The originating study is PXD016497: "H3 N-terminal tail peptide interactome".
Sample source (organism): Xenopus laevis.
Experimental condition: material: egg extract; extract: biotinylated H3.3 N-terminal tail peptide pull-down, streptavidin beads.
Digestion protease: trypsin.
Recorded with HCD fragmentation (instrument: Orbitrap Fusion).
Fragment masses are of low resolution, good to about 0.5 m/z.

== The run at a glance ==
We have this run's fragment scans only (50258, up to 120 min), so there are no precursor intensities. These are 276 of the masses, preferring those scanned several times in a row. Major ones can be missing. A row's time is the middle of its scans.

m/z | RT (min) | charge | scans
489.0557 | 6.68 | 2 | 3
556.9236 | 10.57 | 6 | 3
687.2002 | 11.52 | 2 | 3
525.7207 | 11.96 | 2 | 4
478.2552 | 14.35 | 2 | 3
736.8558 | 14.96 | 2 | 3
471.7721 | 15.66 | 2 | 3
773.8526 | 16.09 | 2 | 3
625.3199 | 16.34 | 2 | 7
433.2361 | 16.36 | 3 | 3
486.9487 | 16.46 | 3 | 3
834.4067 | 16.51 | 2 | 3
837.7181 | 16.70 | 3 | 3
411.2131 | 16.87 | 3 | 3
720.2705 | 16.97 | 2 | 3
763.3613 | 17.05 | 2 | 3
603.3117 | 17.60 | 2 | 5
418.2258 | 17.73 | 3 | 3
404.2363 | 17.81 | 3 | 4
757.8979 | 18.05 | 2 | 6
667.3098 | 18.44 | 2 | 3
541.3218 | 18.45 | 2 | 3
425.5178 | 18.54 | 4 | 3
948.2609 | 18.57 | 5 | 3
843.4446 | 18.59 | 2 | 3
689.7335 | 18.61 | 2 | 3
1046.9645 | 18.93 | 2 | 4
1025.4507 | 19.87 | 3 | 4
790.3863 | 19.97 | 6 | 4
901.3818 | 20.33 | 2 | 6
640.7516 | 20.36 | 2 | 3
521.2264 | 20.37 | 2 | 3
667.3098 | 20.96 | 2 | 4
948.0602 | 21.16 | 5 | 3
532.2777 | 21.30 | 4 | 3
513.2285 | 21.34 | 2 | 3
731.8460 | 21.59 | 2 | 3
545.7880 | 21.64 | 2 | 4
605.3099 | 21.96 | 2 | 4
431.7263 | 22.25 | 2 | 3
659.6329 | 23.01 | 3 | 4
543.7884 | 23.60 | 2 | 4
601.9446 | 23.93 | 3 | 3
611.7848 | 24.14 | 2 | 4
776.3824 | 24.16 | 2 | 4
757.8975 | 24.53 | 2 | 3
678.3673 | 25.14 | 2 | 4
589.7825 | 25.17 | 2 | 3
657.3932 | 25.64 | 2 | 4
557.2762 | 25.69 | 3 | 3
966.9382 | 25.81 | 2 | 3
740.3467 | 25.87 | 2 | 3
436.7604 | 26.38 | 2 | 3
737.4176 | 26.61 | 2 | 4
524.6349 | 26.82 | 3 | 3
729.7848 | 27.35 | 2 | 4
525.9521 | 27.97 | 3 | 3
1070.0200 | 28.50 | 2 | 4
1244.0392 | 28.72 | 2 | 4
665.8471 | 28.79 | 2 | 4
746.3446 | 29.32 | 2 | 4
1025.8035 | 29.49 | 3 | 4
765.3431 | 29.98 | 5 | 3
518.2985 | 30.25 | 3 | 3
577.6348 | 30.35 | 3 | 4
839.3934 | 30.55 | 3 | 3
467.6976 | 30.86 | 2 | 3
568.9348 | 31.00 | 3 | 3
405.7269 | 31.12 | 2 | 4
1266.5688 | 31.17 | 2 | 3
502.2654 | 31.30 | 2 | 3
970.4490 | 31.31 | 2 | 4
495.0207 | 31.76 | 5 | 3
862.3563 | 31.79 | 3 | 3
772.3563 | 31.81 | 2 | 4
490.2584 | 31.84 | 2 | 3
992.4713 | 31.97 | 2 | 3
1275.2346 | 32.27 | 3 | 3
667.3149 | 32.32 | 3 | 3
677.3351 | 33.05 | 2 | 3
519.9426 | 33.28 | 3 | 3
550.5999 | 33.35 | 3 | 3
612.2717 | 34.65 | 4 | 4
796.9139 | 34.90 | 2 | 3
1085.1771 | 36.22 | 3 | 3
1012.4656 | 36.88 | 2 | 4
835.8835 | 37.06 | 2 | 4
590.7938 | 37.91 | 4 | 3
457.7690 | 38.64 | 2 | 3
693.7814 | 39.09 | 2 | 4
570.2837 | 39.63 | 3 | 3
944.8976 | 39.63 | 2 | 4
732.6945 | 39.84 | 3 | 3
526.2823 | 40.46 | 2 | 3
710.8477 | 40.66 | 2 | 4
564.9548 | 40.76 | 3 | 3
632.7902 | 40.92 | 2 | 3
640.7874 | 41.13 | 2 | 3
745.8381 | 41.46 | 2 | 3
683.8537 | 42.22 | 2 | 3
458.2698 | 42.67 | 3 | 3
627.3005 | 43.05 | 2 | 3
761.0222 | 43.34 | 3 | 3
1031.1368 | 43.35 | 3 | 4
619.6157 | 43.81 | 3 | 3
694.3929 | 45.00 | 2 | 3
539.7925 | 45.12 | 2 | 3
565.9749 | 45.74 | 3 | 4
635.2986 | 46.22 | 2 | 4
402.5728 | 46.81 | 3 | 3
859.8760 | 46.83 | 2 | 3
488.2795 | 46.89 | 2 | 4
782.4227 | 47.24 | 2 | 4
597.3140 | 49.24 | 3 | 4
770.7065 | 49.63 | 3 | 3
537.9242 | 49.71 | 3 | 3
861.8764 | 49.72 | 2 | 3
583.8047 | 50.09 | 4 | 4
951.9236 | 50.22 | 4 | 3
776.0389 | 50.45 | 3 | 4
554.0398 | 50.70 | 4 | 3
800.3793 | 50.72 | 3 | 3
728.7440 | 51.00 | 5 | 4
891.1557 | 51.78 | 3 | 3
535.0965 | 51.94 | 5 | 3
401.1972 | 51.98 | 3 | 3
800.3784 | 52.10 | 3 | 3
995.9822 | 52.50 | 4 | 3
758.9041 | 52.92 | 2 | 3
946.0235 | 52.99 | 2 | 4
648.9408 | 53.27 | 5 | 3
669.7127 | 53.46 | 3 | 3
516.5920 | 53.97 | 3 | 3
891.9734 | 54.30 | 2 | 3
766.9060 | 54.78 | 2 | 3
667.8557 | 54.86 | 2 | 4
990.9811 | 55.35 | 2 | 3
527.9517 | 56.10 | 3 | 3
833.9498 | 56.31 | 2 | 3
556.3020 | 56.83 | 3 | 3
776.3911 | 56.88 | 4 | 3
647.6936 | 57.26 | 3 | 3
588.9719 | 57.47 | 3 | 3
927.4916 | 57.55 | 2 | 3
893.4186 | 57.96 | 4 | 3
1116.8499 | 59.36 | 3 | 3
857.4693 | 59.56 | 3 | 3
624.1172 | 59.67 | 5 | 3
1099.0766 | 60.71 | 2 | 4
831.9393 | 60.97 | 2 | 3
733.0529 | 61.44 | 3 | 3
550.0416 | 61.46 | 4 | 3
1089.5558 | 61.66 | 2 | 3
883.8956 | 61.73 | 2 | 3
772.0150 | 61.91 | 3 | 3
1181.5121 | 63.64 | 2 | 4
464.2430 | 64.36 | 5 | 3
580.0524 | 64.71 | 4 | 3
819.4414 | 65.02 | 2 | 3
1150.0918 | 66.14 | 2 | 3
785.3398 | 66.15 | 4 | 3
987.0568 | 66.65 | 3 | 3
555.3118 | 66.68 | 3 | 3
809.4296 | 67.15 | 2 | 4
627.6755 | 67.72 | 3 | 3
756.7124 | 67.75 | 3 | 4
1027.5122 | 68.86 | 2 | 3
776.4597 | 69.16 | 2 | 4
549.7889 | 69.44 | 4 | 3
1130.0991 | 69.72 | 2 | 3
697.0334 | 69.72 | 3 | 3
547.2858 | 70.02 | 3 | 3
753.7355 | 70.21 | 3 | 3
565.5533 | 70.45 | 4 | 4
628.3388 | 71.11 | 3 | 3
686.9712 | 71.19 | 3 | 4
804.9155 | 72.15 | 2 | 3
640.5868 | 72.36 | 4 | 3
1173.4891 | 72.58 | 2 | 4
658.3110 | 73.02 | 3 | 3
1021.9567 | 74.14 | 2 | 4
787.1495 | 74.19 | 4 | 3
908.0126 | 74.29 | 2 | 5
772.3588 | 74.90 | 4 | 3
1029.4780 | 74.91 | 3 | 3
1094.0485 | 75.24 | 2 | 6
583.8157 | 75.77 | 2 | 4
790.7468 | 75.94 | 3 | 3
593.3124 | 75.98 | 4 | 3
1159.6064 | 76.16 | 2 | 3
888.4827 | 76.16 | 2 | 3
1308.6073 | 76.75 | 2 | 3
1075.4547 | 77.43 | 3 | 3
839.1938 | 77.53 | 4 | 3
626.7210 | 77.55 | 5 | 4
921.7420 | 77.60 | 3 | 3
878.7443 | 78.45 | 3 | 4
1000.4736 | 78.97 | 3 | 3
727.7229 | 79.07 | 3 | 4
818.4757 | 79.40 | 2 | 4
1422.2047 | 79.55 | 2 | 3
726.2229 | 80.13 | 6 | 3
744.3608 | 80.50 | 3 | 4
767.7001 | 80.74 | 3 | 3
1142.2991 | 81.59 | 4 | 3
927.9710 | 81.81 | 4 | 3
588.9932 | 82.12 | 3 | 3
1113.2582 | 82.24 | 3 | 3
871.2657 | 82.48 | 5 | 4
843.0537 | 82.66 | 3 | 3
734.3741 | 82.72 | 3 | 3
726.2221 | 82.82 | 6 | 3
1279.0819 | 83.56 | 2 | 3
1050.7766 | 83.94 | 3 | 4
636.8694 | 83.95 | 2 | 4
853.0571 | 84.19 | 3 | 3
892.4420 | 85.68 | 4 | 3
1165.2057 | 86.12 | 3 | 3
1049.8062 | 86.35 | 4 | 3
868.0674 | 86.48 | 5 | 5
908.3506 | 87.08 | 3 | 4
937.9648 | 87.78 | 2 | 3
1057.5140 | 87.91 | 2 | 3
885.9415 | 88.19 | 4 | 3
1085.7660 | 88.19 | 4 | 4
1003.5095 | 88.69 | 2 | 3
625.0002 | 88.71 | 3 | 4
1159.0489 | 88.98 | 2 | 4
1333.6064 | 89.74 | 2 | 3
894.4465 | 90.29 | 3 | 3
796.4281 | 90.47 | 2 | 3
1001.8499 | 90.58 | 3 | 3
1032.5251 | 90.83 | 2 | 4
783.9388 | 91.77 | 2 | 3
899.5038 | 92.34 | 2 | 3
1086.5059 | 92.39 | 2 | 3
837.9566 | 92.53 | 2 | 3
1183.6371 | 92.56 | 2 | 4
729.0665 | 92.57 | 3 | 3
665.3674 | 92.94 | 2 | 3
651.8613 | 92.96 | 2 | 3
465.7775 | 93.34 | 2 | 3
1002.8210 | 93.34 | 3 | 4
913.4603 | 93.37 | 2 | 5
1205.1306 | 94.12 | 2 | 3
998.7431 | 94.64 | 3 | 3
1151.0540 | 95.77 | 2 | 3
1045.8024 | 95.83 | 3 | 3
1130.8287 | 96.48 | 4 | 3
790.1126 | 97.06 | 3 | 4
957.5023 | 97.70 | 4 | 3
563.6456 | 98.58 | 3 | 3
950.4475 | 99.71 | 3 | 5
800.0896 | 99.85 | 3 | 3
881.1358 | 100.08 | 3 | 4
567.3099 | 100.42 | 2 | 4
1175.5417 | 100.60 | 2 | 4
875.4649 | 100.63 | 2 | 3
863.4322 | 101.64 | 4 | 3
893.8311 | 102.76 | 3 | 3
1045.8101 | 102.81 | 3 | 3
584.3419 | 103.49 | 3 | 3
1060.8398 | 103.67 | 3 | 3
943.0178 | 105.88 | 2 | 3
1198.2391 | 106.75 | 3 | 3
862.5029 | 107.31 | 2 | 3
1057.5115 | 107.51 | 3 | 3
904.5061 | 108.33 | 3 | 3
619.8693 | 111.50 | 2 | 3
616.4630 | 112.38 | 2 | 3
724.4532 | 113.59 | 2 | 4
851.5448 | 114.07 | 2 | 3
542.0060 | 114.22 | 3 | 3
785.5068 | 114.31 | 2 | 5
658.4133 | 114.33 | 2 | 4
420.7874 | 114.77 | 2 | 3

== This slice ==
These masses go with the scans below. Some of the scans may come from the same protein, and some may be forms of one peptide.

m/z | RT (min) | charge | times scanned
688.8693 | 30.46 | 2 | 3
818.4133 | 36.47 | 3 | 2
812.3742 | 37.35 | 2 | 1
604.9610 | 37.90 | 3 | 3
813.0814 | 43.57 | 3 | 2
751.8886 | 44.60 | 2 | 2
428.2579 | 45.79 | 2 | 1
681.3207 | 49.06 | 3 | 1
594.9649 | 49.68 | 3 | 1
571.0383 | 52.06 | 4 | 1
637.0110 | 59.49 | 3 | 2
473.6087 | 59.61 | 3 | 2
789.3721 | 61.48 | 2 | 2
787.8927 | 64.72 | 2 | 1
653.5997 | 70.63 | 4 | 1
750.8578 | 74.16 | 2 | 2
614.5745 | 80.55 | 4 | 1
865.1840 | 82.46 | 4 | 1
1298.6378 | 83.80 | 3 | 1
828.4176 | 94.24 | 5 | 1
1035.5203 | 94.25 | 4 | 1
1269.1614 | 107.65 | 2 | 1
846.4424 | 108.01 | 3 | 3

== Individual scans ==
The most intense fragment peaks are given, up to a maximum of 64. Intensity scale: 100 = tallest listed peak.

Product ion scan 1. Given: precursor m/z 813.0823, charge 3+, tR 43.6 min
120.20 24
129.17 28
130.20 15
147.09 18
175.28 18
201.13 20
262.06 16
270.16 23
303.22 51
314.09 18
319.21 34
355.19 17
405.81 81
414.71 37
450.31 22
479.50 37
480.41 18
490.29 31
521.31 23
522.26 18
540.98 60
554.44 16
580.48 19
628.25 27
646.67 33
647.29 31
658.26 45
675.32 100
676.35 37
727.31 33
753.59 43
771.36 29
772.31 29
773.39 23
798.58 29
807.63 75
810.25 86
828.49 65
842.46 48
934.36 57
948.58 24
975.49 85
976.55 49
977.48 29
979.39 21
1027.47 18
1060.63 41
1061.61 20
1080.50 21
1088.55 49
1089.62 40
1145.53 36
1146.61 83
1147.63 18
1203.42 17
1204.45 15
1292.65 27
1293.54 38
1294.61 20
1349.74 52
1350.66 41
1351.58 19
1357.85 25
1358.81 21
Explained peaks:
147.09 y1
262.06 y2
319.21 y3
450.31 y4
521.31 y5
658.26 y6
771.36 y7
842.46 y8
979.39 y9
490.29 y9^2
1080.50 y10
1292.65 y12
646.67 y12^2
1349.74 y13
675.32 y13^2
270.16 b2
628.25 b6
727.31 b7
828.49 b8
414.71 b8^2
975.49 b9
1145.53 b11
1357.85 b13
798.58 b15^2
129.17 a1 or y1-H2O
540.98 y10^2 or b5
1088.55 b10 or b21^2
120.20 immonium F
976.55 b9 iso1
1350.66 y13 iso1
1358.81 b13 iso1
Best candidate: RLAAESVTFIGPDTHAIHAMGDK (prob. 99%)

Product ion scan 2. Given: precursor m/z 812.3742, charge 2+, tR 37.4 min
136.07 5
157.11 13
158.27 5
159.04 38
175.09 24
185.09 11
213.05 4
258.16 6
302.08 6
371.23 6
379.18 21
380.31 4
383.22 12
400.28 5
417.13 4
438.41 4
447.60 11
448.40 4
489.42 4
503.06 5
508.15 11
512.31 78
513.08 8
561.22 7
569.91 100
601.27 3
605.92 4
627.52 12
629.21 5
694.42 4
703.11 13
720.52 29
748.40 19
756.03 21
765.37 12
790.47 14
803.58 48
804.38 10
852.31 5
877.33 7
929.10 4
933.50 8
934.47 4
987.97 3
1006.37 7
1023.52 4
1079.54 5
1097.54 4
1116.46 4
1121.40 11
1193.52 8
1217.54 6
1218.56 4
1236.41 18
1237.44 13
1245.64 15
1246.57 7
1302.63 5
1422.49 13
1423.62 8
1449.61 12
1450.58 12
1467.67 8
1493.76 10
Explained peaks:
175.09 y1
379.18 y3
508.15 y4
765.37 y6
383.22 y6^2
447.60 y7^2
1023.52 y8
512.31 y8^2
569.91 y9^2
627.52 y10^2
720.52 y11^2
756.03 y12^2
185.09 b2
371.23 b3
601.27 b5
1116.46 b9
1245.64 b10
1302.63 b11
1449.61 b12
748.40 y6-NH3
877.33 y7-NH3
1006.37 y8-NH3
1121.40 y9-NH3
1236.41 y10-NH3
1422.49 y11-NH3
1217.54 a10
157.11 a2 or y1-H2O
803.58 precursor-H2O^2
159.04 immonium W
380.31 y3 iso1
1237.44 y10-NH3 iso1
1246.57 b10 iso1
1423.62 y11-NH3 iso1
1450.58 b12 iso1
Best candidate: IAWDDEETREGFR (prob. 99%)

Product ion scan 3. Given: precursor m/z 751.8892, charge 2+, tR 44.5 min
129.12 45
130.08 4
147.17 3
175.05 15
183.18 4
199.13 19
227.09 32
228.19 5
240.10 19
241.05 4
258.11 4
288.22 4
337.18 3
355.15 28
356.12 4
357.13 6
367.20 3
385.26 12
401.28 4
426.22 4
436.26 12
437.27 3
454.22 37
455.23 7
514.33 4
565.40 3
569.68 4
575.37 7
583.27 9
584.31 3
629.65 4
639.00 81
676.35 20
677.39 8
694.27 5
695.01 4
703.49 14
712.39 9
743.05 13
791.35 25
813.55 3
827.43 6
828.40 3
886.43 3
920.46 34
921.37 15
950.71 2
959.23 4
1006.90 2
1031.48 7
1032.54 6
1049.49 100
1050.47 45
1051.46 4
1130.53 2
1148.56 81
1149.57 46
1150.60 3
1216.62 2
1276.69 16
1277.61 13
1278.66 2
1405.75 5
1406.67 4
Explained peaks:
175.05 y1
288.22 y2
401.28 y3
575.37 y5
676.35 y6
791.35 y7
920.46 y8
1049.49 y9
1148.56 y10
1276.69 y11
639.00 y11^2
1405.75 y12
703.49 y12^2
227.09 b2
355.15 b3
454.22 b4
583.27 b5
712.39 b6
827.43 b7
1031.48 y9-H2O
1130.53 y10-H2O
337.18 b3-H2O
436.26 b4-H2O
565.40 b5-H2O
694.27 b6-H2O
199.13 a2
426.22 a4
743.05 precursor-H2O^2
356.12 b3 iso1
455.23 b4 iso1
584.31 b5 iso1
677.39 y6 iso1
828.40 b7 iso1
921.37 y8 iso1
1050.47 y9 iso1
1149.57 y10 iso1
1277.61 y11 iso1
1406.67 y12 iso1
Best candidate: PEKVEEDTSSILR (prob. 99%)

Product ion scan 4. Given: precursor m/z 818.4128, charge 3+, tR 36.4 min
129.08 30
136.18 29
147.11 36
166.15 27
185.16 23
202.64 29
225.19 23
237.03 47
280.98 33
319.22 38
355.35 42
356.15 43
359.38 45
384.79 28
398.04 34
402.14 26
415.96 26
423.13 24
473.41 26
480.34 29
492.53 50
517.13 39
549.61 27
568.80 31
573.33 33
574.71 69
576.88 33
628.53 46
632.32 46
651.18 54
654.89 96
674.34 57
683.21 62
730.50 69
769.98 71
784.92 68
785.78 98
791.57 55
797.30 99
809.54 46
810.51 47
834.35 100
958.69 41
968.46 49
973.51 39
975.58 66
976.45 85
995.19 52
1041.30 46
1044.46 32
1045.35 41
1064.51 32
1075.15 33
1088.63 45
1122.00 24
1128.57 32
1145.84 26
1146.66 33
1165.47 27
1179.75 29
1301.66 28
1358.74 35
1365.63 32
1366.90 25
Against scan 1, the neutral mass is about 15.99 Da heavier. Shared peaks include scan 1's b6, b9, y1 and y3. Moved by the same mass, divided by the ion's charge: scan 1's y6 to 674.34, y12^2 to 654.89, y13 to 1365.63, y13^2 to 683.21.
Explained peaks:
147.11 y1
319.22 y3
674.34 y6
654.89 y12^2
1365.63 y13
683.21 y13^2
628.53 b6
975.58 b9
1088.63 b10
573.33 b11^2
834.35 b16^2
769.98 b22^3
810.51 b8-H2O
129.08 a1 or y1-H2O
1145.84 b22-NH3^2 or b11
Best candidate: RLAAESVTFIGPDTHAIHAM[+15.9949]GDK (prob. 90%)

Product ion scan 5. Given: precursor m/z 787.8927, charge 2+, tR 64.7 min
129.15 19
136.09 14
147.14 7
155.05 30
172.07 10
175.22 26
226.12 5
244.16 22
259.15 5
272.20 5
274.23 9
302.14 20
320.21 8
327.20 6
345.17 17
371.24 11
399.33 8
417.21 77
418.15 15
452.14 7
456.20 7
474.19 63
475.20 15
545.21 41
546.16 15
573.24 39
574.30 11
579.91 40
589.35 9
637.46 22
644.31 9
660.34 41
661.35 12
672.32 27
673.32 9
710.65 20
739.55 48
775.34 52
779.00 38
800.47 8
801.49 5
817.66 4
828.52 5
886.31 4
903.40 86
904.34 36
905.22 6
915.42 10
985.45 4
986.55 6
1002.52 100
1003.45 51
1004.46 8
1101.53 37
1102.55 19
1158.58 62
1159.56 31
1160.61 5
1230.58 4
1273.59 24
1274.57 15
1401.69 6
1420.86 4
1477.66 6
Explained peaks:
175.22 y1
345.17 y3
589.35 y5
660.34 y6
775.34 y7
903.40 y8
452.14 y8^2
1002.52 y9
1101.53 y10
1158.58 y11
579.91 y11^2
1273.59 y12
637.46 y12^2
1420.86 y13
1477.66 y14
739.55 y14^2
155.05 b2
302.14 b3
417.21 b4
573.24 b6
672.32 b7
800.47 b8
915.42 b9
986.55 b10
1230.58 b12
327.20 y3-H2O
886.31 y8-NH3
985.45 y9-NH3
399.33 b4-H2O
545.21 a6
644.31 a7
274.23 y2 or a3
474.19 b5 or y4
779.00 precursor-H2O^2
418.15 b4 iso1
574.30 b6 iso1
661.35 y6 iso1
673.32 b7 iso1
801.49 b8 iso1
904.34 y8 iso1
1003.45 y9 iso1
1102.55 y10 iso1
1159.56 y11 iso1
1274.57 y12 iso1
Best candidate: PGFDGVVKDADEAVR (prob. 99%)

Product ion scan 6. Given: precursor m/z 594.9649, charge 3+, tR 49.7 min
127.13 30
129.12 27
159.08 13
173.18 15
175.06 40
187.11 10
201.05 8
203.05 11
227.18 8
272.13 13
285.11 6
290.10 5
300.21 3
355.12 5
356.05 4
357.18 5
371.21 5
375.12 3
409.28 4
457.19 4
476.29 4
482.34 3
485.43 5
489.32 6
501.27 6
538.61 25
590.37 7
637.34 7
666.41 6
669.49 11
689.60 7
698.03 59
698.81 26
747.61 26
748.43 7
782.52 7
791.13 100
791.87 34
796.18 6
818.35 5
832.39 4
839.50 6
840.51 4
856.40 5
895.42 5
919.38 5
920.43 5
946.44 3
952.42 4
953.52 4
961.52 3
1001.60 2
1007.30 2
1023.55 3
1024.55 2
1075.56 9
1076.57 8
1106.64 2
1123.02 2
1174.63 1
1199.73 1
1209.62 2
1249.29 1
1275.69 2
Explained peaks:
175.06 y1
375.12 y3
590.37 y5
832.39 y7
919.38 y8
1075.56 y9
538.61 y9^2
669.49 y11^2
698.03 y12^2
747.61 y13^2
791.13 y14^2
856.40 y15^2
203.05 b2
290.10 b3
357.18 y3-H2O
272.13 b3-H2O
371.21 b4-H2O
1076.57 y9 iso1
Best candidate: AMSVGFDRSELNTLSR (prob. 99%)

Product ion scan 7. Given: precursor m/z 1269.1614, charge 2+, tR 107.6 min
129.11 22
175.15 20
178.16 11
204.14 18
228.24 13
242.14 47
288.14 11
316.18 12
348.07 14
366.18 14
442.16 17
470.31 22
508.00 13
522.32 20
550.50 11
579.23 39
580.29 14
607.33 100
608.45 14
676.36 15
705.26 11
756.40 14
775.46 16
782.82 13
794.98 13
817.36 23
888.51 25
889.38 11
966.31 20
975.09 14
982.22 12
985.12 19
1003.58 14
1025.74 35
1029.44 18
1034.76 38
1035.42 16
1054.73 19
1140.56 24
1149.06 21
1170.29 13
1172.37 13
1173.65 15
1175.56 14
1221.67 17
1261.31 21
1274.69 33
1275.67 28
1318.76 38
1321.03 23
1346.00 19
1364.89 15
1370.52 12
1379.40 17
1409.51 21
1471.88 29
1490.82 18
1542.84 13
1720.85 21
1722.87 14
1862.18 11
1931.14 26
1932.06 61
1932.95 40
Explained peaks:
175.15 y1
288.14 y2
676.36 y5
775.46 y6
888.51 y7
1003.58 y8
1173.65 y10
1274.69 y11
1490.82 y13
1720.85 y15
1931.14 y17
966.31 y17^2
1034.76 y18^2
1149.06 y20^2
242.14 b2
470.31 b4
607.33 b5
817.36 b7
1025.74 y18-H2O^2
1029.44 b9-H2O
579.23 a5
608.45 b5 iso1
889.38 y7 iso1
1275.67 y11 iso1
Best candidate: LQVEHPITECITGLDLVQEMIR (prob. 99%)

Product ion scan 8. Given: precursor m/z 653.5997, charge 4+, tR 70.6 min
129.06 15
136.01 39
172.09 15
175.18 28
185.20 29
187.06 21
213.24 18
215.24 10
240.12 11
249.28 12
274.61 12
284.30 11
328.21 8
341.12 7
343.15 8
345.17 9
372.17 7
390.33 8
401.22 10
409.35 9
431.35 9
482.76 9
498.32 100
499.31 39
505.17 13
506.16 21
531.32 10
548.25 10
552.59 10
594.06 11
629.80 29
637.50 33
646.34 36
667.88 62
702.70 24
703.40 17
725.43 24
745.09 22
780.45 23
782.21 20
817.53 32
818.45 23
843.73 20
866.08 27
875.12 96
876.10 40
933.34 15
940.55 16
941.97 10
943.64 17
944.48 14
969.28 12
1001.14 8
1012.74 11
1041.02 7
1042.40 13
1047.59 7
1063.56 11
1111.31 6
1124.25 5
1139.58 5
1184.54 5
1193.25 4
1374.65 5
Explained peaks:
175.18 y1
401.22 y3
498.32 y4
725.43 y6
940.55 y16^2
548.25 b4
274.61 b4^2
1124.25 b9
875.12 b15^2
1001.14 b17^2
667.88 b17^3
129.06 a1
933.34 a8
136.01 immonium Y
499.31 y4 iso1
Best candidate: RM[+15.9949]EDALDNYVIRGVTHNIPLLR (prob. 90%)

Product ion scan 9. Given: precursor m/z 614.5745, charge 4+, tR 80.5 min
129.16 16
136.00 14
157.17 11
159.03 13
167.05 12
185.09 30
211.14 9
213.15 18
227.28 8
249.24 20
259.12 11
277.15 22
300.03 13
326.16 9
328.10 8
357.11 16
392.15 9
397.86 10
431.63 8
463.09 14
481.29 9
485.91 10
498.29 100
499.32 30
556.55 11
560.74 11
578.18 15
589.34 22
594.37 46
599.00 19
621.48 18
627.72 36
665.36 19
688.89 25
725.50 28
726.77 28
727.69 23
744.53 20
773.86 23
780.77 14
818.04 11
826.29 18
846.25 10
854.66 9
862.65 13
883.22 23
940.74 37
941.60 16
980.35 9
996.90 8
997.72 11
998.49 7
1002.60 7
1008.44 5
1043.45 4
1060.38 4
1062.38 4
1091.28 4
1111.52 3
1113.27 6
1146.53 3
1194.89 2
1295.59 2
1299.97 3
Against scan 8, this peptide measures about 156.10 Da lighter. The peaks in common include that scan's y4, y6 and y16^2. Shifted by that mass: scan 8's b4 to 392.15 (b3 here).
Explained peaks:
498.29 y4
725.50 y6
862.65 y7
560.74 y10^2
744.53 y13^2
826.29 y14^2
883.22 y15^2
589.34 y15^3
940.74 y16^2
627.72 y16^3
996.90 y17^2
665.36 y17^3
277.15 b2
392.15 b3
463.09 b4
157.17 y1-H2O
481.29 y4-NH3
594.37 y5-NH3
259.12 b2-H2O
249.24 a2
136.00 immonium Y
499.32 y4 iso1
Best candidate: M[+15.9949]EDALDNYVIRGVTHNIPLLR (prob. 99%)

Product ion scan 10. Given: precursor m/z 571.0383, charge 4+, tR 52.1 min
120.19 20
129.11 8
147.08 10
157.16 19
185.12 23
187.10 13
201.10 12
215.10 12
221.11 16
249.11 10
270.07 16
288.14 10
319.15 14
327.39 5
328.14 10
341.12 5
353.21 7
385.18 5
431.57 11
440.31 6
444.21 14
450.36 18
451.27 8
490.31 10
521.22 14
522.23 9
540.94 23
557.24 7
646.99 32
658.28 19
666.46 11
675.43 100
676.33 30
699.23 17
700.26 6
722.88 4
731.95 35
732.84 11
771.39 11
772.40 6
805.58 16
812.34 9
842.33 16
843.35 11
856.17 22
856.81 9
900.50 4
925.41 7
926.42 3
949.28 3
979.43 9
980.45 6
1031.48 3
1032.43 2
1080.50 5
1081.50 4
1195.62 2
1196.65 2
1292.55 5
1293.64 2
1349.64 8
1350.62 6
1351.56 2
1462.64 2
Compared with scan 1, the neutral mass is about 156.10 Da lighter. The peaks in common include that scan's y8, y9, y9^2, y10, y12, y12^2, y13 and y13^2.
Explained peaks:
147.08 y1
319.15 y3
521.22 y5
658.28 y6
771.39 y7
842.33 y8
979.43 y9
490.31 y9^2
1080.50 y10
540.94 y10^2
1195.62 y11
1292.55 y12
646.99 y12^2
431.57 y12^3
1349.64 y13
675.43 y13^2
1462.64 y14
731.95 y14^2
805.58 y15^2
856.17 y16^2
949.28 y18^2
185.12 b2
385.18 b4
812.34 b16^2
129.11 y1-H2O
666.46 y13-H2O^2
722.88 y14-H2O^2
157.16 a2
444.21 a5
120.19 immonium F
772.40 y7 iso1
843.35 y8 iso1
980.45 y9 iso1
1293.64 y12 iso1
1350.62 y13 iso1
Best candidate: LAAESVTFIGPDTHAIHAMGDK (prob. 99%)

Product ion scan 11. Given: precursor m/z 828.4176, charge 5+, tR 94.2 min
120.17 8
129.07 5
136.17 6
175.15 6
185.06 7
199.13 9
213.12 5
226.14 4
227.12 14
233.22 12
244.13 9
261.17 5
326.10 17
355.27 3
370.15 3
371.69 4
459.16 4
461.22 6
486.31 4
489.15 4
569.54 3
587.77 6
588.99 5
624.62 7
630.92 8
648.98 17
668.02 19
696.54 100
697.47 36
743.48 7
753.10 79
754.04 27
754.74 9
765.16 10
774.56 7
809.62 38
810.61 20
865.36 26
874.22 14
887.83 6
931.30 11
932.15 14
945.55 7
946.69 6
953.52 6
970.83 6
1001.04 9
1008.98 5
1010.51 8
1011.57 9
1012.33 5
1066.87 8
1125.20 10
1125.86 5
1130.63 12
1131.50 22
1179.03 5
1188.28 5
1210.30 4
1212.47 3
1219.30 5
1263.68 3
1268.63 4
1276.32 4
Explained peaks:
175.15 y1
668.02 y12^2
696.54 y13^2
753.10 y14^2
809.62 y15^2
874.22 y16^2
931.30 y17^2
1219.30 y22^2
261.17 b2
233.22 a2
244.13 b4^2 or b2-NH3
1130.63 b20-H2O^2 or y31^3
136.17 immonium Y
Best candidate: FLPEVYPDGFKGHTLSCEEQNELIGSAASIYVALQRR (prob. 90%)

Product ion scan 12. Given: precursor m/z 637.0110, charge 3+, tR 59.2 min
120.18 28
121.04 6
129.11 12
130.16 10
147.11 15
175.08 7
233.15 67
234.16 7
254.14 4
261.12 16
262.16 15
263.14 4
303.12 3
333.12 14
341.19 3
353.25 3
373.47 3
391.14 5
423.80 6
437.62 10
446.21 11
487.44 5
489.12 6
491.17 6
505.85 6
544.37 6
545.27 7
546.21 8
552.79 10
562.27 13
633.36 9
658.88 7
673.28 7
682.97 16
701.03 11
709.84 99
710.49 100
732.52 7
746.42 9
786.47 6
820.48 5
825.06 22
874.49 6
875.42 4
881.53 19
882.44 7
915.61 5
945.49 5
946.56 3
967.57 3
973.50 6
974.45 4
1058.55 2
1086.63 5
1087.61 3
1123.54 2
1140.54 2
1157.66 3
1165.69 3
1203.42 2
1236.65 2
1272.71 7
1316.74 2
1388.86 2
Explained peaks:
147.11 y1
333.12 y3
446.21 y4
545.27 y5
673.28 y6
786.47 y7
915.61 y8
1165.69 y10
709.84 y12^2
825.06 y14^2
261.12 b2
491.17 b4
1123.54 b9
562.27 b9^2
1236.65 b10
682.97 b11^2
732.52 b12^2
129.11 y1-H2O
701.03 y12-H2O^2
233.15 a2
881.53 y15^2 or b7
Best candidate: FIDDPRHIEIQVLADK (prob. 99%)

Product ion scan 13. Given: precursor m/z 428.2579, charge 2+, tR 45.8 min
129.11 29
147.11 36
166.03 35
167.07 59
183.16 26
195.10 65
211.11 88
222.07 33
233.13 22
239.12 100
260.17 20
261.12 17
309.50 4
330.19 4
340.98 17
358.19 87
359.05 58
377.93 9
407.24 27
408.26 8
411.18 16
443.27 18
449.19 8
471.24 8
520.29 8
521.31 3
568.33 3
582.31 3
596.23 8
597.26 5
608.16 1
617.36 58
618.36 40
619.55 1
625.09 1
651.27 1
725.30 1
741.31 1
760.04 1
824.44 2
Explained peaks:
147.11 y1
260.17 y2
407.24 y3
520.29 y4
617.36 y5
309.50 y5^2
377.93 y6^2
239.12 b2
449.19 b4
596.23 b5
129.11 y1-H2O
211.11 a2
568.33 a5
408.26 y3 iso1
521.31 y4 iso1
Best candidate: THPLFIK (prob. 99%)

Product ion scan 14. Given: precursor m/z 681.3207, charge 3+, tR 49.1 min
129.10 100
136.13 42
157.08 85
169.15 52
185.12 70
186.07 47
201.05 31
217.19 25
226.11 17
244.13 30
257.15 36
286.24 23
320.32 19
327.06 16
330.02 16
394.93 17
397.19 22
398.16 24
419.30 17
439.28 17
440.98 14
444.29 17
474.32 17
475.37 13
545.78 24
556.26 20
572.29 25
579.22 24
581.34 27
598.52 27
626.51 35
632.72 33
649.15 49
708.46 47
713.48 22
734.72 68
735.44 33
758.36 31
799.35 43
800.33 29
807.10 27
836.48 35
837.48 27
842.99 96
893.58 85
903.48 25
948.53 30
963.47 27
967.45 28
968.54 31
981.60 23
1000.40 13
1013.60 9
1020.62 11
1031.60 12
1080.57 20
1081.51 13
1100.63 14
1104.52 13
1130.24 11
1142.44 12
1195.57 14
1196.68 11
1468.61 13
Explained peaks:
579.22 y4
708.46 y5
836.48 y6
967.45 y7
1080.57 y8
1195.57 y9
598.52 y9^2
1468.61 y12
734.72 y12^2
799.35 y13^2
842.99 y14^2
893.58 y15^2
129.10 b2
257.15 b3
157.08 y1-H2O
286.24 y2-NH3
556.26 b6-H2O
136.13 immonium Y
1081.51 y8 iso1
1196.68 y9 iso1
Best candidate: AGQTSEGSEDLMKELYQR (prob. 99%)

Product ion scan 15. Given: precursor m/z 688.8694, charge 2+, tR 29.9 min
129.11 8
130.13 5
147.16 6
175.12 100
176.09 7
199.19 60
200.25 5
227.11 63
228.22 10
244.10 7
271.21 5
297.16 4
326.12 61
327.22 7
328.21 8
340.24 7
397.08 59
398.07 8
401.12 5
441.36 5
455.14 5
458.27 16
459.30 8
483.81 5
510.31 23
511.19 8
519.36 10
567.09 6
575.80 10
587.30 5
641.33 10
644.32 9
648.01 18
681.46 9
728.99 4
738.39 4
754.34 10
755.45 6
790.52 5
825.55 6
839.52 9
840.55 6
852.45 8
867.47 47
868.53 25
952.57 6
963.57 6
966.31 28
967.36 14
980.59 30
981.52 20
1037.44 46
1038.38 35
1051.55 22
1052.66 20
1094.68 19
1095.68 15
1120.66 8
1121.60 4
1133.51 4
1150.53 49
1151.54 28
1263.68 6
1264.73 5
Explained peaks:
175.12 y1
326.12 y2
397.08 y3
852.45 y7
966.31 y8
483.81 y8^2
1037.44 y9
519.36 y9^2
1150.53 y10
575.80 y10^2
1263.68 y11
227.11 b2
340.24 b3
681.46 b6
738.39 b7
867.47 b8
980.59 b9
1051.55 b10
1133.51 y10-NH3
963.57 b9-NH3
199.19 a2
839.52 a8
952.57 a9
510.31 y4 or y9-H2O^2
398.07 y3 iso1
868.53 b8 iso1
967.36 y8 iso1
981.52 b9 iso1
1038.38 y9 iso1
1151.54 y10 iso1
1264.73 y11 iso1
Best candidate: ILIANRGEIAC[+47.9847]R (prob. 90%)

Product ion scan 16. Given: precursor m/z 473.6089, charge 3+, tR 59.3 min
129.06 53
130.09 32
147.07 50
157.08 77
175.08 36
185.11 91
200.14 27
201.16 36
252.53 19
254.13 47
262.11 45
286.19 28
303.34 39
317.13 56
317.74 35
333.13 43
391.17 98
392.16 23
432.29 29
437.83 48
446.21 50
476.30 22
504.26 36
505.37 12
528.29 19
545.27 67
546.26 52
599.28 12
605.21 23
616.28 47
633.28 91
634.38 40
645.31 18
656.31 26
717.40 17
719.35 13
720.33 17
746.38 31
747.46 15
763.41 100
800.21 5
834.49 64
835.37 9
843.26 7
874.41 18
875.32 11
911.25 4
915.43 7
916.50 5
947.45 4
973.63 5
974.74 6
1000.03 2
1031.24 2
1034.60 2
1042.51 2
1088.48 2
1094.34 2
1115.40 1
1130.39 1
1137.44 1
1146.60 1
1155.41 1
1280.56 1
Relative to scan 12, this peptide measures about 490.21 Da lighter. Shared peaks include scan 12's y1, y3, y4, y5 and y8. Shifted by that mass, divided by the ion's charge: scan 12's b9 to 633.28 (b5 here), b9^2 to 317.13 (b5^2 here), b10 to 746.38 (b6 here), b11^2 to 437.83 (b7^2 here).
Explained peaks:
147.07 y1
262.11 y2
333.13 y3
446.21 y4
545.27 y5
915.43 y8
254.13 b2
391.17 b3
504.26 b4
252.53 b4^2
633.28 b5
317.13 b5^2
746.38 b6
874.41 b7
437.83 b7^2
973.63 b8
129.06 y1-H2O
528.29 y5-NH3
656.31 y6-NH3
616.28 b5-NH3
476.30 a4
605.21 a5
392.16 b3 iso1
505.37 b4 iso1
634.38 b5 iso1
747.46 b6 iso1
875.32 b7 iso1
916.50 y8 iso1
Best candidate: PRHIEIQVLADK (prob. 99%)

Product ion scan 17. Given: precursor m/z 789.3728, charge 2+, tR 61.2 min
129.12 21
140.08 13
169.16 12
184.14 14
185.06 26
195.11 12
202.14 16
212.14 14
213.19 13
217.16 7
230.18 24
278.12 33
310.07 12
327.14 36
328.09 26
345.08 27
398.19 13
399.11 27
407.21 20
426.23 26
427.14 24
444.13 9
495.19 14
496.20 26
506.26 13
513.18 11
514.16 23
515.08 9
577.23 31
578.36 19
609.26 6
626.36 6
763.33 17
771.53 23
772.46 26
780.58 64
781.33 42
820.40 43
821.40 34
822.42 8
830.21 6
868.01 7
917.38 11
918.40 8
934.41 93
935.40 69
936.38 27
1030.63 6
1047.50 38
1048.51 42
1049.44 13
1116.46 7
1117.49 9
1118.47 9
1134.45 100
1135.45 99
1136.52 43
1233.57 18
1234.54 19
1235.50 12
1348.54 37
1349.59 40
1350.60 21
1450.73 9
Explained peaks:
278.12 y2
407.21 y3
506.26 y4
577.23 y5
763.33 y6
820.40 y7
934.41 y8
1047.50 y9
1134.45 y10
1233.57 y11
1348.54 y12
230.18 b2
345.08 b3
444.13 b4
917.38 y8-NH3
1030.63 y9-NH3
1116.46 y10-H2O
1117.49 y10-NH3
212.14 b2-H2O
327.14 b3-H2O
426.23 b4-H2O
513.18 b5-H2O
514.16 b5-NH3
626.36 b6-H2O
202.14 a2
780.58 precursor-H2O^2
515.08 b5-NH3 iso1
918.40 y8-NH3 iso1
935.40 y8 iso1
Best candidate: QTDVSINGWAVECR (prob. 99%)

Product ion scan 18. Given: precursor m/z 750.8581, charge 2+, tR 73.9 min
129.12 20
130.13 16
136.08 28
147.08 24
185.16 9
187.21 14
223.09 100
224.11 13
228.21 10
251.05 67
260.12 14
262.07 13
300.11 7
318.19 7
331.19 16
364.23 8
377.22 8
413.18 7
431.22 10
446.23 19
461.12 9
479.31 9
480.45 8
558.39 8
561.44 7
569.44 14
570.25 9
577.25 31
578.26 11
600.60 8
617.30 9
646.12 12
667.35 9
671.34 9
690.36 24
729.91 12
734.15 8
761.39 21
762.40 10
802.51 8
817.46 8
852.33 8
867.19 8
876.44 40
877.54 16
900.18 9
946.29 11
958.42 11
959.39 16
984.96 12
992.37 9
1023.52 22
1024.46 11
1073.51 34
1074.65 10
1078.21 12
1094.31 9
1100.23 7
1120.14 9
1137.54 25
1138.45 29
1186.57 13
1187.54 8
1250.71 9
Explained peaks:
147.08 y1
260.12 y2
331.19 y3
446.23 y4
577.25 y5
690.36 y6
761.39 y7
876.44 y8
1023.52 y9
1137.54 y10
569.44 y10^2
1250.71 y11
251.05 b2
364.23 b3
129.12 y1-H2O
461.12 b4-NH3
223.09 a2
136.08 immonium Y
578.26 y5 iso1
762.40 y7 iso1
877.54 y8 iso1
1024.46 y9 iso1
Best candidate: SYLNM[+15.9949]DAIMDAIK (prob. 99%)

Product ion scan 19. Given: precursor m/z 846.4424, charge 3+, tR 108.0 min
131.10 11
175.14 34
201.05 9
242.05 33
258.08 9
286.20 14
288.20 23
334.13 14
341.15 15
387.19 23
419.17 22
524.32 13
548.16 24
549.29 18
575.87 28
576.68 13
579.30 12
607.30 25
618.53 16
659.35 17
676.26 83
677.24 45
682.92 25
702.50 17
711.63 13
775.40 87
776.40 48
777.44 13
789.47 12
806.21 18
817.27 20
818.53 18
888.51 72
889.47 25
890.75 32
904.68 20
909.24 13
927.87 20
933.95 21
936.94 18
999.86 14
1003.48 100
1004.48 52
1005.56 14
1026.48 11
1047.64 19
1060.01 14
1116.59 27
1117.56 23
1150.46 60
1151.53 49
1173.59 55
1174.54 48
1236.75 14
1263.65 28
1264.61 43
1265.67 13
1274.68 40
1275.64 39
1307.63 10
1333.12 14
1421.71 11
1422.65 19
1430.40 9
The same neutral mass as scan 7, in a different charge state and at about the same time. Shared peaks include that scan's y1, y2, y5, y6, y7, y8, y10 and y11.
Explained peaks:
175.14 y1
288.20 y2
419.17 y3
548.16 y4
676.26 y5
775.40 y6
888.51 y7
1003.48 y8
1116.59 y9
1173.59 y10
1274.68 y11
242.05 b2
341.15 b3
607.30 b5
1047.64 b9
524.32 b9^2
1150.46 b10
575.87 b10^2
1263.65 b11
682.92 b12^2
1421.71 b13
711.63 b13^2
1060.01 b19^2
659.35 y5-NH3
702.50 b13-H2O^2
579.30 a5
789.47 a7
677.24 y5 iso1
776.40 y6 iso1
889.47 y7 iso1
1004.48 y8 iso1
1117.56 y9 iso1
1151.53 b10 iso1
1174.54 y10 iso1
1275.64 y11 iso1
Best candidate: LQVEHPITECITGLDLVQEMIR (prob. 99%)

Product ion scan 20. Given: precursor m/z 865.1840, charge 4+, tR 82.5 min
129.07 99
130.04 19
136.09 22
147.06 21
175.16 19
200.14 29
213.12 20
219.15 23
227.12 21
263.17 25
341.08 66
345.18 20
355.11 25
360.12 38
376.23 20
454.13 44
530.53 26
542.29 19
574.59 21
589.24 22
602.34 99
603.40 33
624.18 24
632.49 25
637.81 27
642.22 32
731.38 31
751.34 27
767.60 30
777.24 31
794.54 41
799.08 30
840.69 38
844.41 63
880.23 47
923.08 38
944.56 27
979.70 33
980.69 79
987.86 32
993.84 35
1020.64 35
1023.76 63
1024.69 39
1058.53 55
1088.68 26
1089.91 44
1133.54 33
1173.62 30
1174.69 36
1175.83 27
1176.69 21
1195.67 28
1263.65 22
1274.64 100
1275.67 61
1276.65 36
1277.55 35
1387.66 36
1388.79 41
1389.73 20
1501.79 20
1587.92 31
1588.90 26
Explained peaks:
147.06 y1
376.23 y3
602.34 y5
731.38 y6
844.41 y7
1058.53 y9
1173.62 y10
1274.64 y11
637.81 y11^2
1387.66 y12
751.34 y13^2
1587.92 y14
794.54 y14^2
923.08 y17^2
1023.76 y19^2
200.14 b2
129.07 y1-H2O
1195.67 y23-H2O^2
979.70 b22^2 or y18^2
603.40 y5 iso1
1275.67 y11 iso1
1588.90 y14 iso1
Best candidate: KAPGFGGFGSSGGSSMSNSAVSLITDTIIEPEKTK (prob. 99%)

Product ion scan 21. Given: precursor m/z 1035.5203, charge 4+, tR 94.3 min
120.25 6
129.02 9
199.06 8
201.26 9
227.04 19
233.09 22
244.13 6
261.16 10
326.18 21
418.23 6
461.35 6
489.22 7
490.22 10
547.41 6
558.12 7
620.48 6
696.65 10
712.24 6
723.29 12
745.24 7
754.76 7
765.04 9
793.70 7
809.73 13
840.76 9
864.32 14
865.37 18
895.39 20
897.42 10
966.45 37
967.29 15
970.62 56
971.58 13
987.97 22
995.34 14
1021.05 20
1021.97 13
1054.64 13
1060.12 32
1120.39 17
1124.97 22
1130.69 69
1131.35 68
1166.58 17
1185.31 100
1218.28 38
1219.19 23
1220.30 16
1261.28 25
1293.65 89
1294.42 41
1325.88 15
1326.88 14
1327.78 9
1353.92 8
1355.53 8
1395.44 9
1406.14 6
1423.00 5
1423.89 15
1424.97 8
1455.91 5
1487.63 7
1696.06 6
Explained peaks:
995.34 y18^2
1060.12 y19^2
1395.44 y25^2
1423.89 y26^2
1696.06 y31^2
1185.31 y32^3
1218.28 y33^3
261.16 b2
1293.65 b11
895.39 b16^2
1261.28 b22^2
1130.69 b20-H2O^2
233.09 a2
1124.97 y20^2 or y31-H2O^3
1131.35 y31^3 or b20-NH3^2
Best candidate: FLPEVYPDGFKGHTLSCEEQNELIGSAASIYVALQ[+0.9840]RR (prob. 35%) / FLPEVYPDGFKGHTLSCEEQ[+0.9840]NELIGSAASIYVALQRR (prob. 25%) / FLPEVYPDGFKGHTLSCEEQN[+0.9840]ELIGSAASIYVALQRR (prob. 15%)
Too few site-determining ions to place the modification firmly.

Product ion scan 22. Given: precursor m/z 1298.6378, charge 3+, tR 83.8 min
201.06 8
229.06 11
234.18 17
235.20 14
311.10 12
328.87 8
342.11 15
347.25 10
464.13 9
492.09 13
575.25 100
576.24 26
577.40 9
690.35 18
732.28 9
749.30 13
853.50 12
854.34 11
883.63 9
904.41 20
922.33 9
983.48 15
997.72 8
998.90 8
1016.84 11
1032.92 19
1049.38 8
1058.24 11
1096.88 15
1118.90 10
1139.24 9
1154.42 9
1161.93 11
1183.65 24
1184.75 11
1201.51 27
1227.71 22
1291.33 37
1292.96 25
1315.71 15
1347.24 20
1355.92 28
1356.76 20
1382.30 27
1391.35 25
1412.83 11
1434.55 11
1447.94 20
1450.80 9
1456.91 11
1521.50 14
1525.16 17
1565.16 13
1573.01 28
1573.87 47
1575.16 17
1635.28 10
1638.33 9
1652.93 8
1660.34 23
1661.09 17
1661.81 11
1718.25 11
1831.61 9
Explained peaks:
234.18 y2
347.25 y3
575.25 y5
690.35 y6
853.50 y7
1412.83 y26^2
1525.16 y28^2
1049.38 y29^3
201.06 b2
749.30 b6
983.48 b8
1032.92 b19^2
1161.93 b21^2
1291.33 b24^2
1391.35 b26^2
1447.94 b27^2
1521.50 b28^2
1660.34 b30^2
1382.30 b26-H2O^2
1292.96 precursor-H2O^3
576.24 y5 iso1
Best candidate: LSQYQEPHSLPGVRVDSGIQ[+0.9840]EGSDISIFYDPMISK (prob. 40%)

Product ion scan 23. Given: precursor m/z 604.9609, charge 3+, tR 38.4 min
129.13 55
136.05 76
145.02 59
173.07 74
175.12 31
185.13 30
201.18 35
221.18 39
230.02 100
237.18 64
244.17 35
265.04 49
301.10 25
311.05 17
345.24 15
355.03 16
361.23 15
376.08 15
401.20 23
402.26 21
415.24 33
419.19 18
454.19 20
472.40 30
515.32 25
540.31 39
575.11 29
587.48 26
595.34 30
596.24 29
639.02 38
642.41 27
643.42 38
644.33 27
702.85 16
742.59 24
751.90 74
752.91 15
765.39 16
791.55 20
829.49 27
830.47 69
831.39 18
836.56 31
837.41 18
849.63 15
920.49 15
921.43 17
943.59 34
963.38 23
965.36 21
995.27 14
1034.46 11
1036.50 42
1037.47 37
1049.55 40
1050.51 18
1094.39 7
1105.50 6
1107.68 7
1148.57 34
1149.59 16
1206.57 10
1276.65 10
Compared with scan 3, the neutral mass is about 310.10 Da heavier. Recurring here: scan 3's y1, y3, y7, y8, y9, y10, y11 and y11^2.
Explained peaks:
175.12 y1
401.20 y3
201.18 y3^2
791.55 y7
920.49 y8
1049.55 y9
1148.57 y10
1276.65 y11
639.02 y11^2
751.90 y13^2
311.05 b2
575.11 y10^2 or y5
136.05 immonium Y
1050.51 y9 iso1
1149.59 y10 iso1
Best candidate: YM[+15.9949]PEKVEEDTSSILR (prob. 99%)

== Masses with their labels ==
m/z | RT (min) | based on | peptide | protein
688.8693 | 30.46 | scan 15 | ILIANRGEIAC[+47.9847]R | pcca.L
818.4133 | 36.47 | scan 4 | RLAAESVTFIGPDTHAIHAM[+15.9949]GDK | pcca.L
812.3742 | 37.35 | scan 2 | IAWDDEETREGFR | pcca.L
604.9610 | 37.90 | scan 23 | YM[+15.9949]PEKVEEDTSSILR | pcca.L
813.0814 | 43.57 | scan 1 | RLAAESVTFIGPDTHAIHAMGDK | pcca.L
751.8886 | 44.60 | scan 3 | PEKVEEDTSSILR | pcca.L
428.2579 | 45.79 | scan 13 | THPLFIK | pcca.L
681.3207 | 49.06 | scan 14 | AGQTSEGSEDLMKELYQR | gga1.L
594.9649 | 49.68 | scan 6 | AMSVGFDRSELNTLSR | hnrnpm.L
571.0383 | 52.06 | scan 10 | LAAESVTFIGPDTHAIHAMGDK | pcca.L
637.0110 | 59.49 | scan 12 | FIDDPRHIEIQVLADK | pcca.L
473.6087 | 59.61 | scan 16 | PRHIEIQVLADK | pcca.L
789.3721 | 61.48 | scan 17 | QTDVSINGWAVECR | pcca.L
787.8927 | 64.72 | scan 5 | PGFDGVVKDADEAVR | pcca.L
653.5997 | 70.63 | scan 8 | RM[+15.9949]EDALDNYVIRGVTHNIPLLR | pcca.L
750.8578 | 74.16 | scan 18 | SYLNM[+15.9949]DAIMDAIK | pcca.L
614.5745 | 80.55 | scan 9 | M[+15.9949]EDALDNYVIRGVTHNIPLLR | pcca.L
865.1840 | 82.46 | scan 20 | KAPGFGGFGSSGGSSMSNSAVSLITDTIIEPEKTK | Coatomer subunit delta (A0A974HCE7)
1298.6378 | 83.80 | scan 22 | LSQYQEPHSLPGVRVDSGIQ[+0.9840]EGSDISIFYDPMISK (only a guess) | pcca.L, if the peptide is right
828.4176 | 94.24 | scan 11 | FLPEVYPDGFKGHTLSCEEQNELIGSAASIYVALQRR | pcca.L
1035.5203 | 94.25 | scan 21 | FLPEVYPDGFKGHTLSCEEQNELIGSAASIYVALQ[+0.9840]RR (only a guess) | pcca.L, if the peptide is right
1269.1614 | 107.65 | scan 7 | LQVEHPITECITGLDLVQEMIR | pcca.L
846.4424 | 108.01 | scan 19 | LQVEHPITECITGLDLVQEMIR | pcca.L

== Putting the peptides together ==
- Scans 1, 2, 3, 4, 5, 7, 8, 9, 10, 11, 12, 13, 15, 16, 17, 18, 19 and 23: 16 peptides of Propionyl-CoA carboxylase alpha chain, mitochondrial (pcca.L, A0A1L8HH71). These scans cover residues 62-73, 116-128, 151-173, 189-203, 227-239, 259-274, 350-371, 382-395, 461-482, 486-492, 499-535 and 645-659 of its 724 residues. Scans 21 and 22 may belong here too.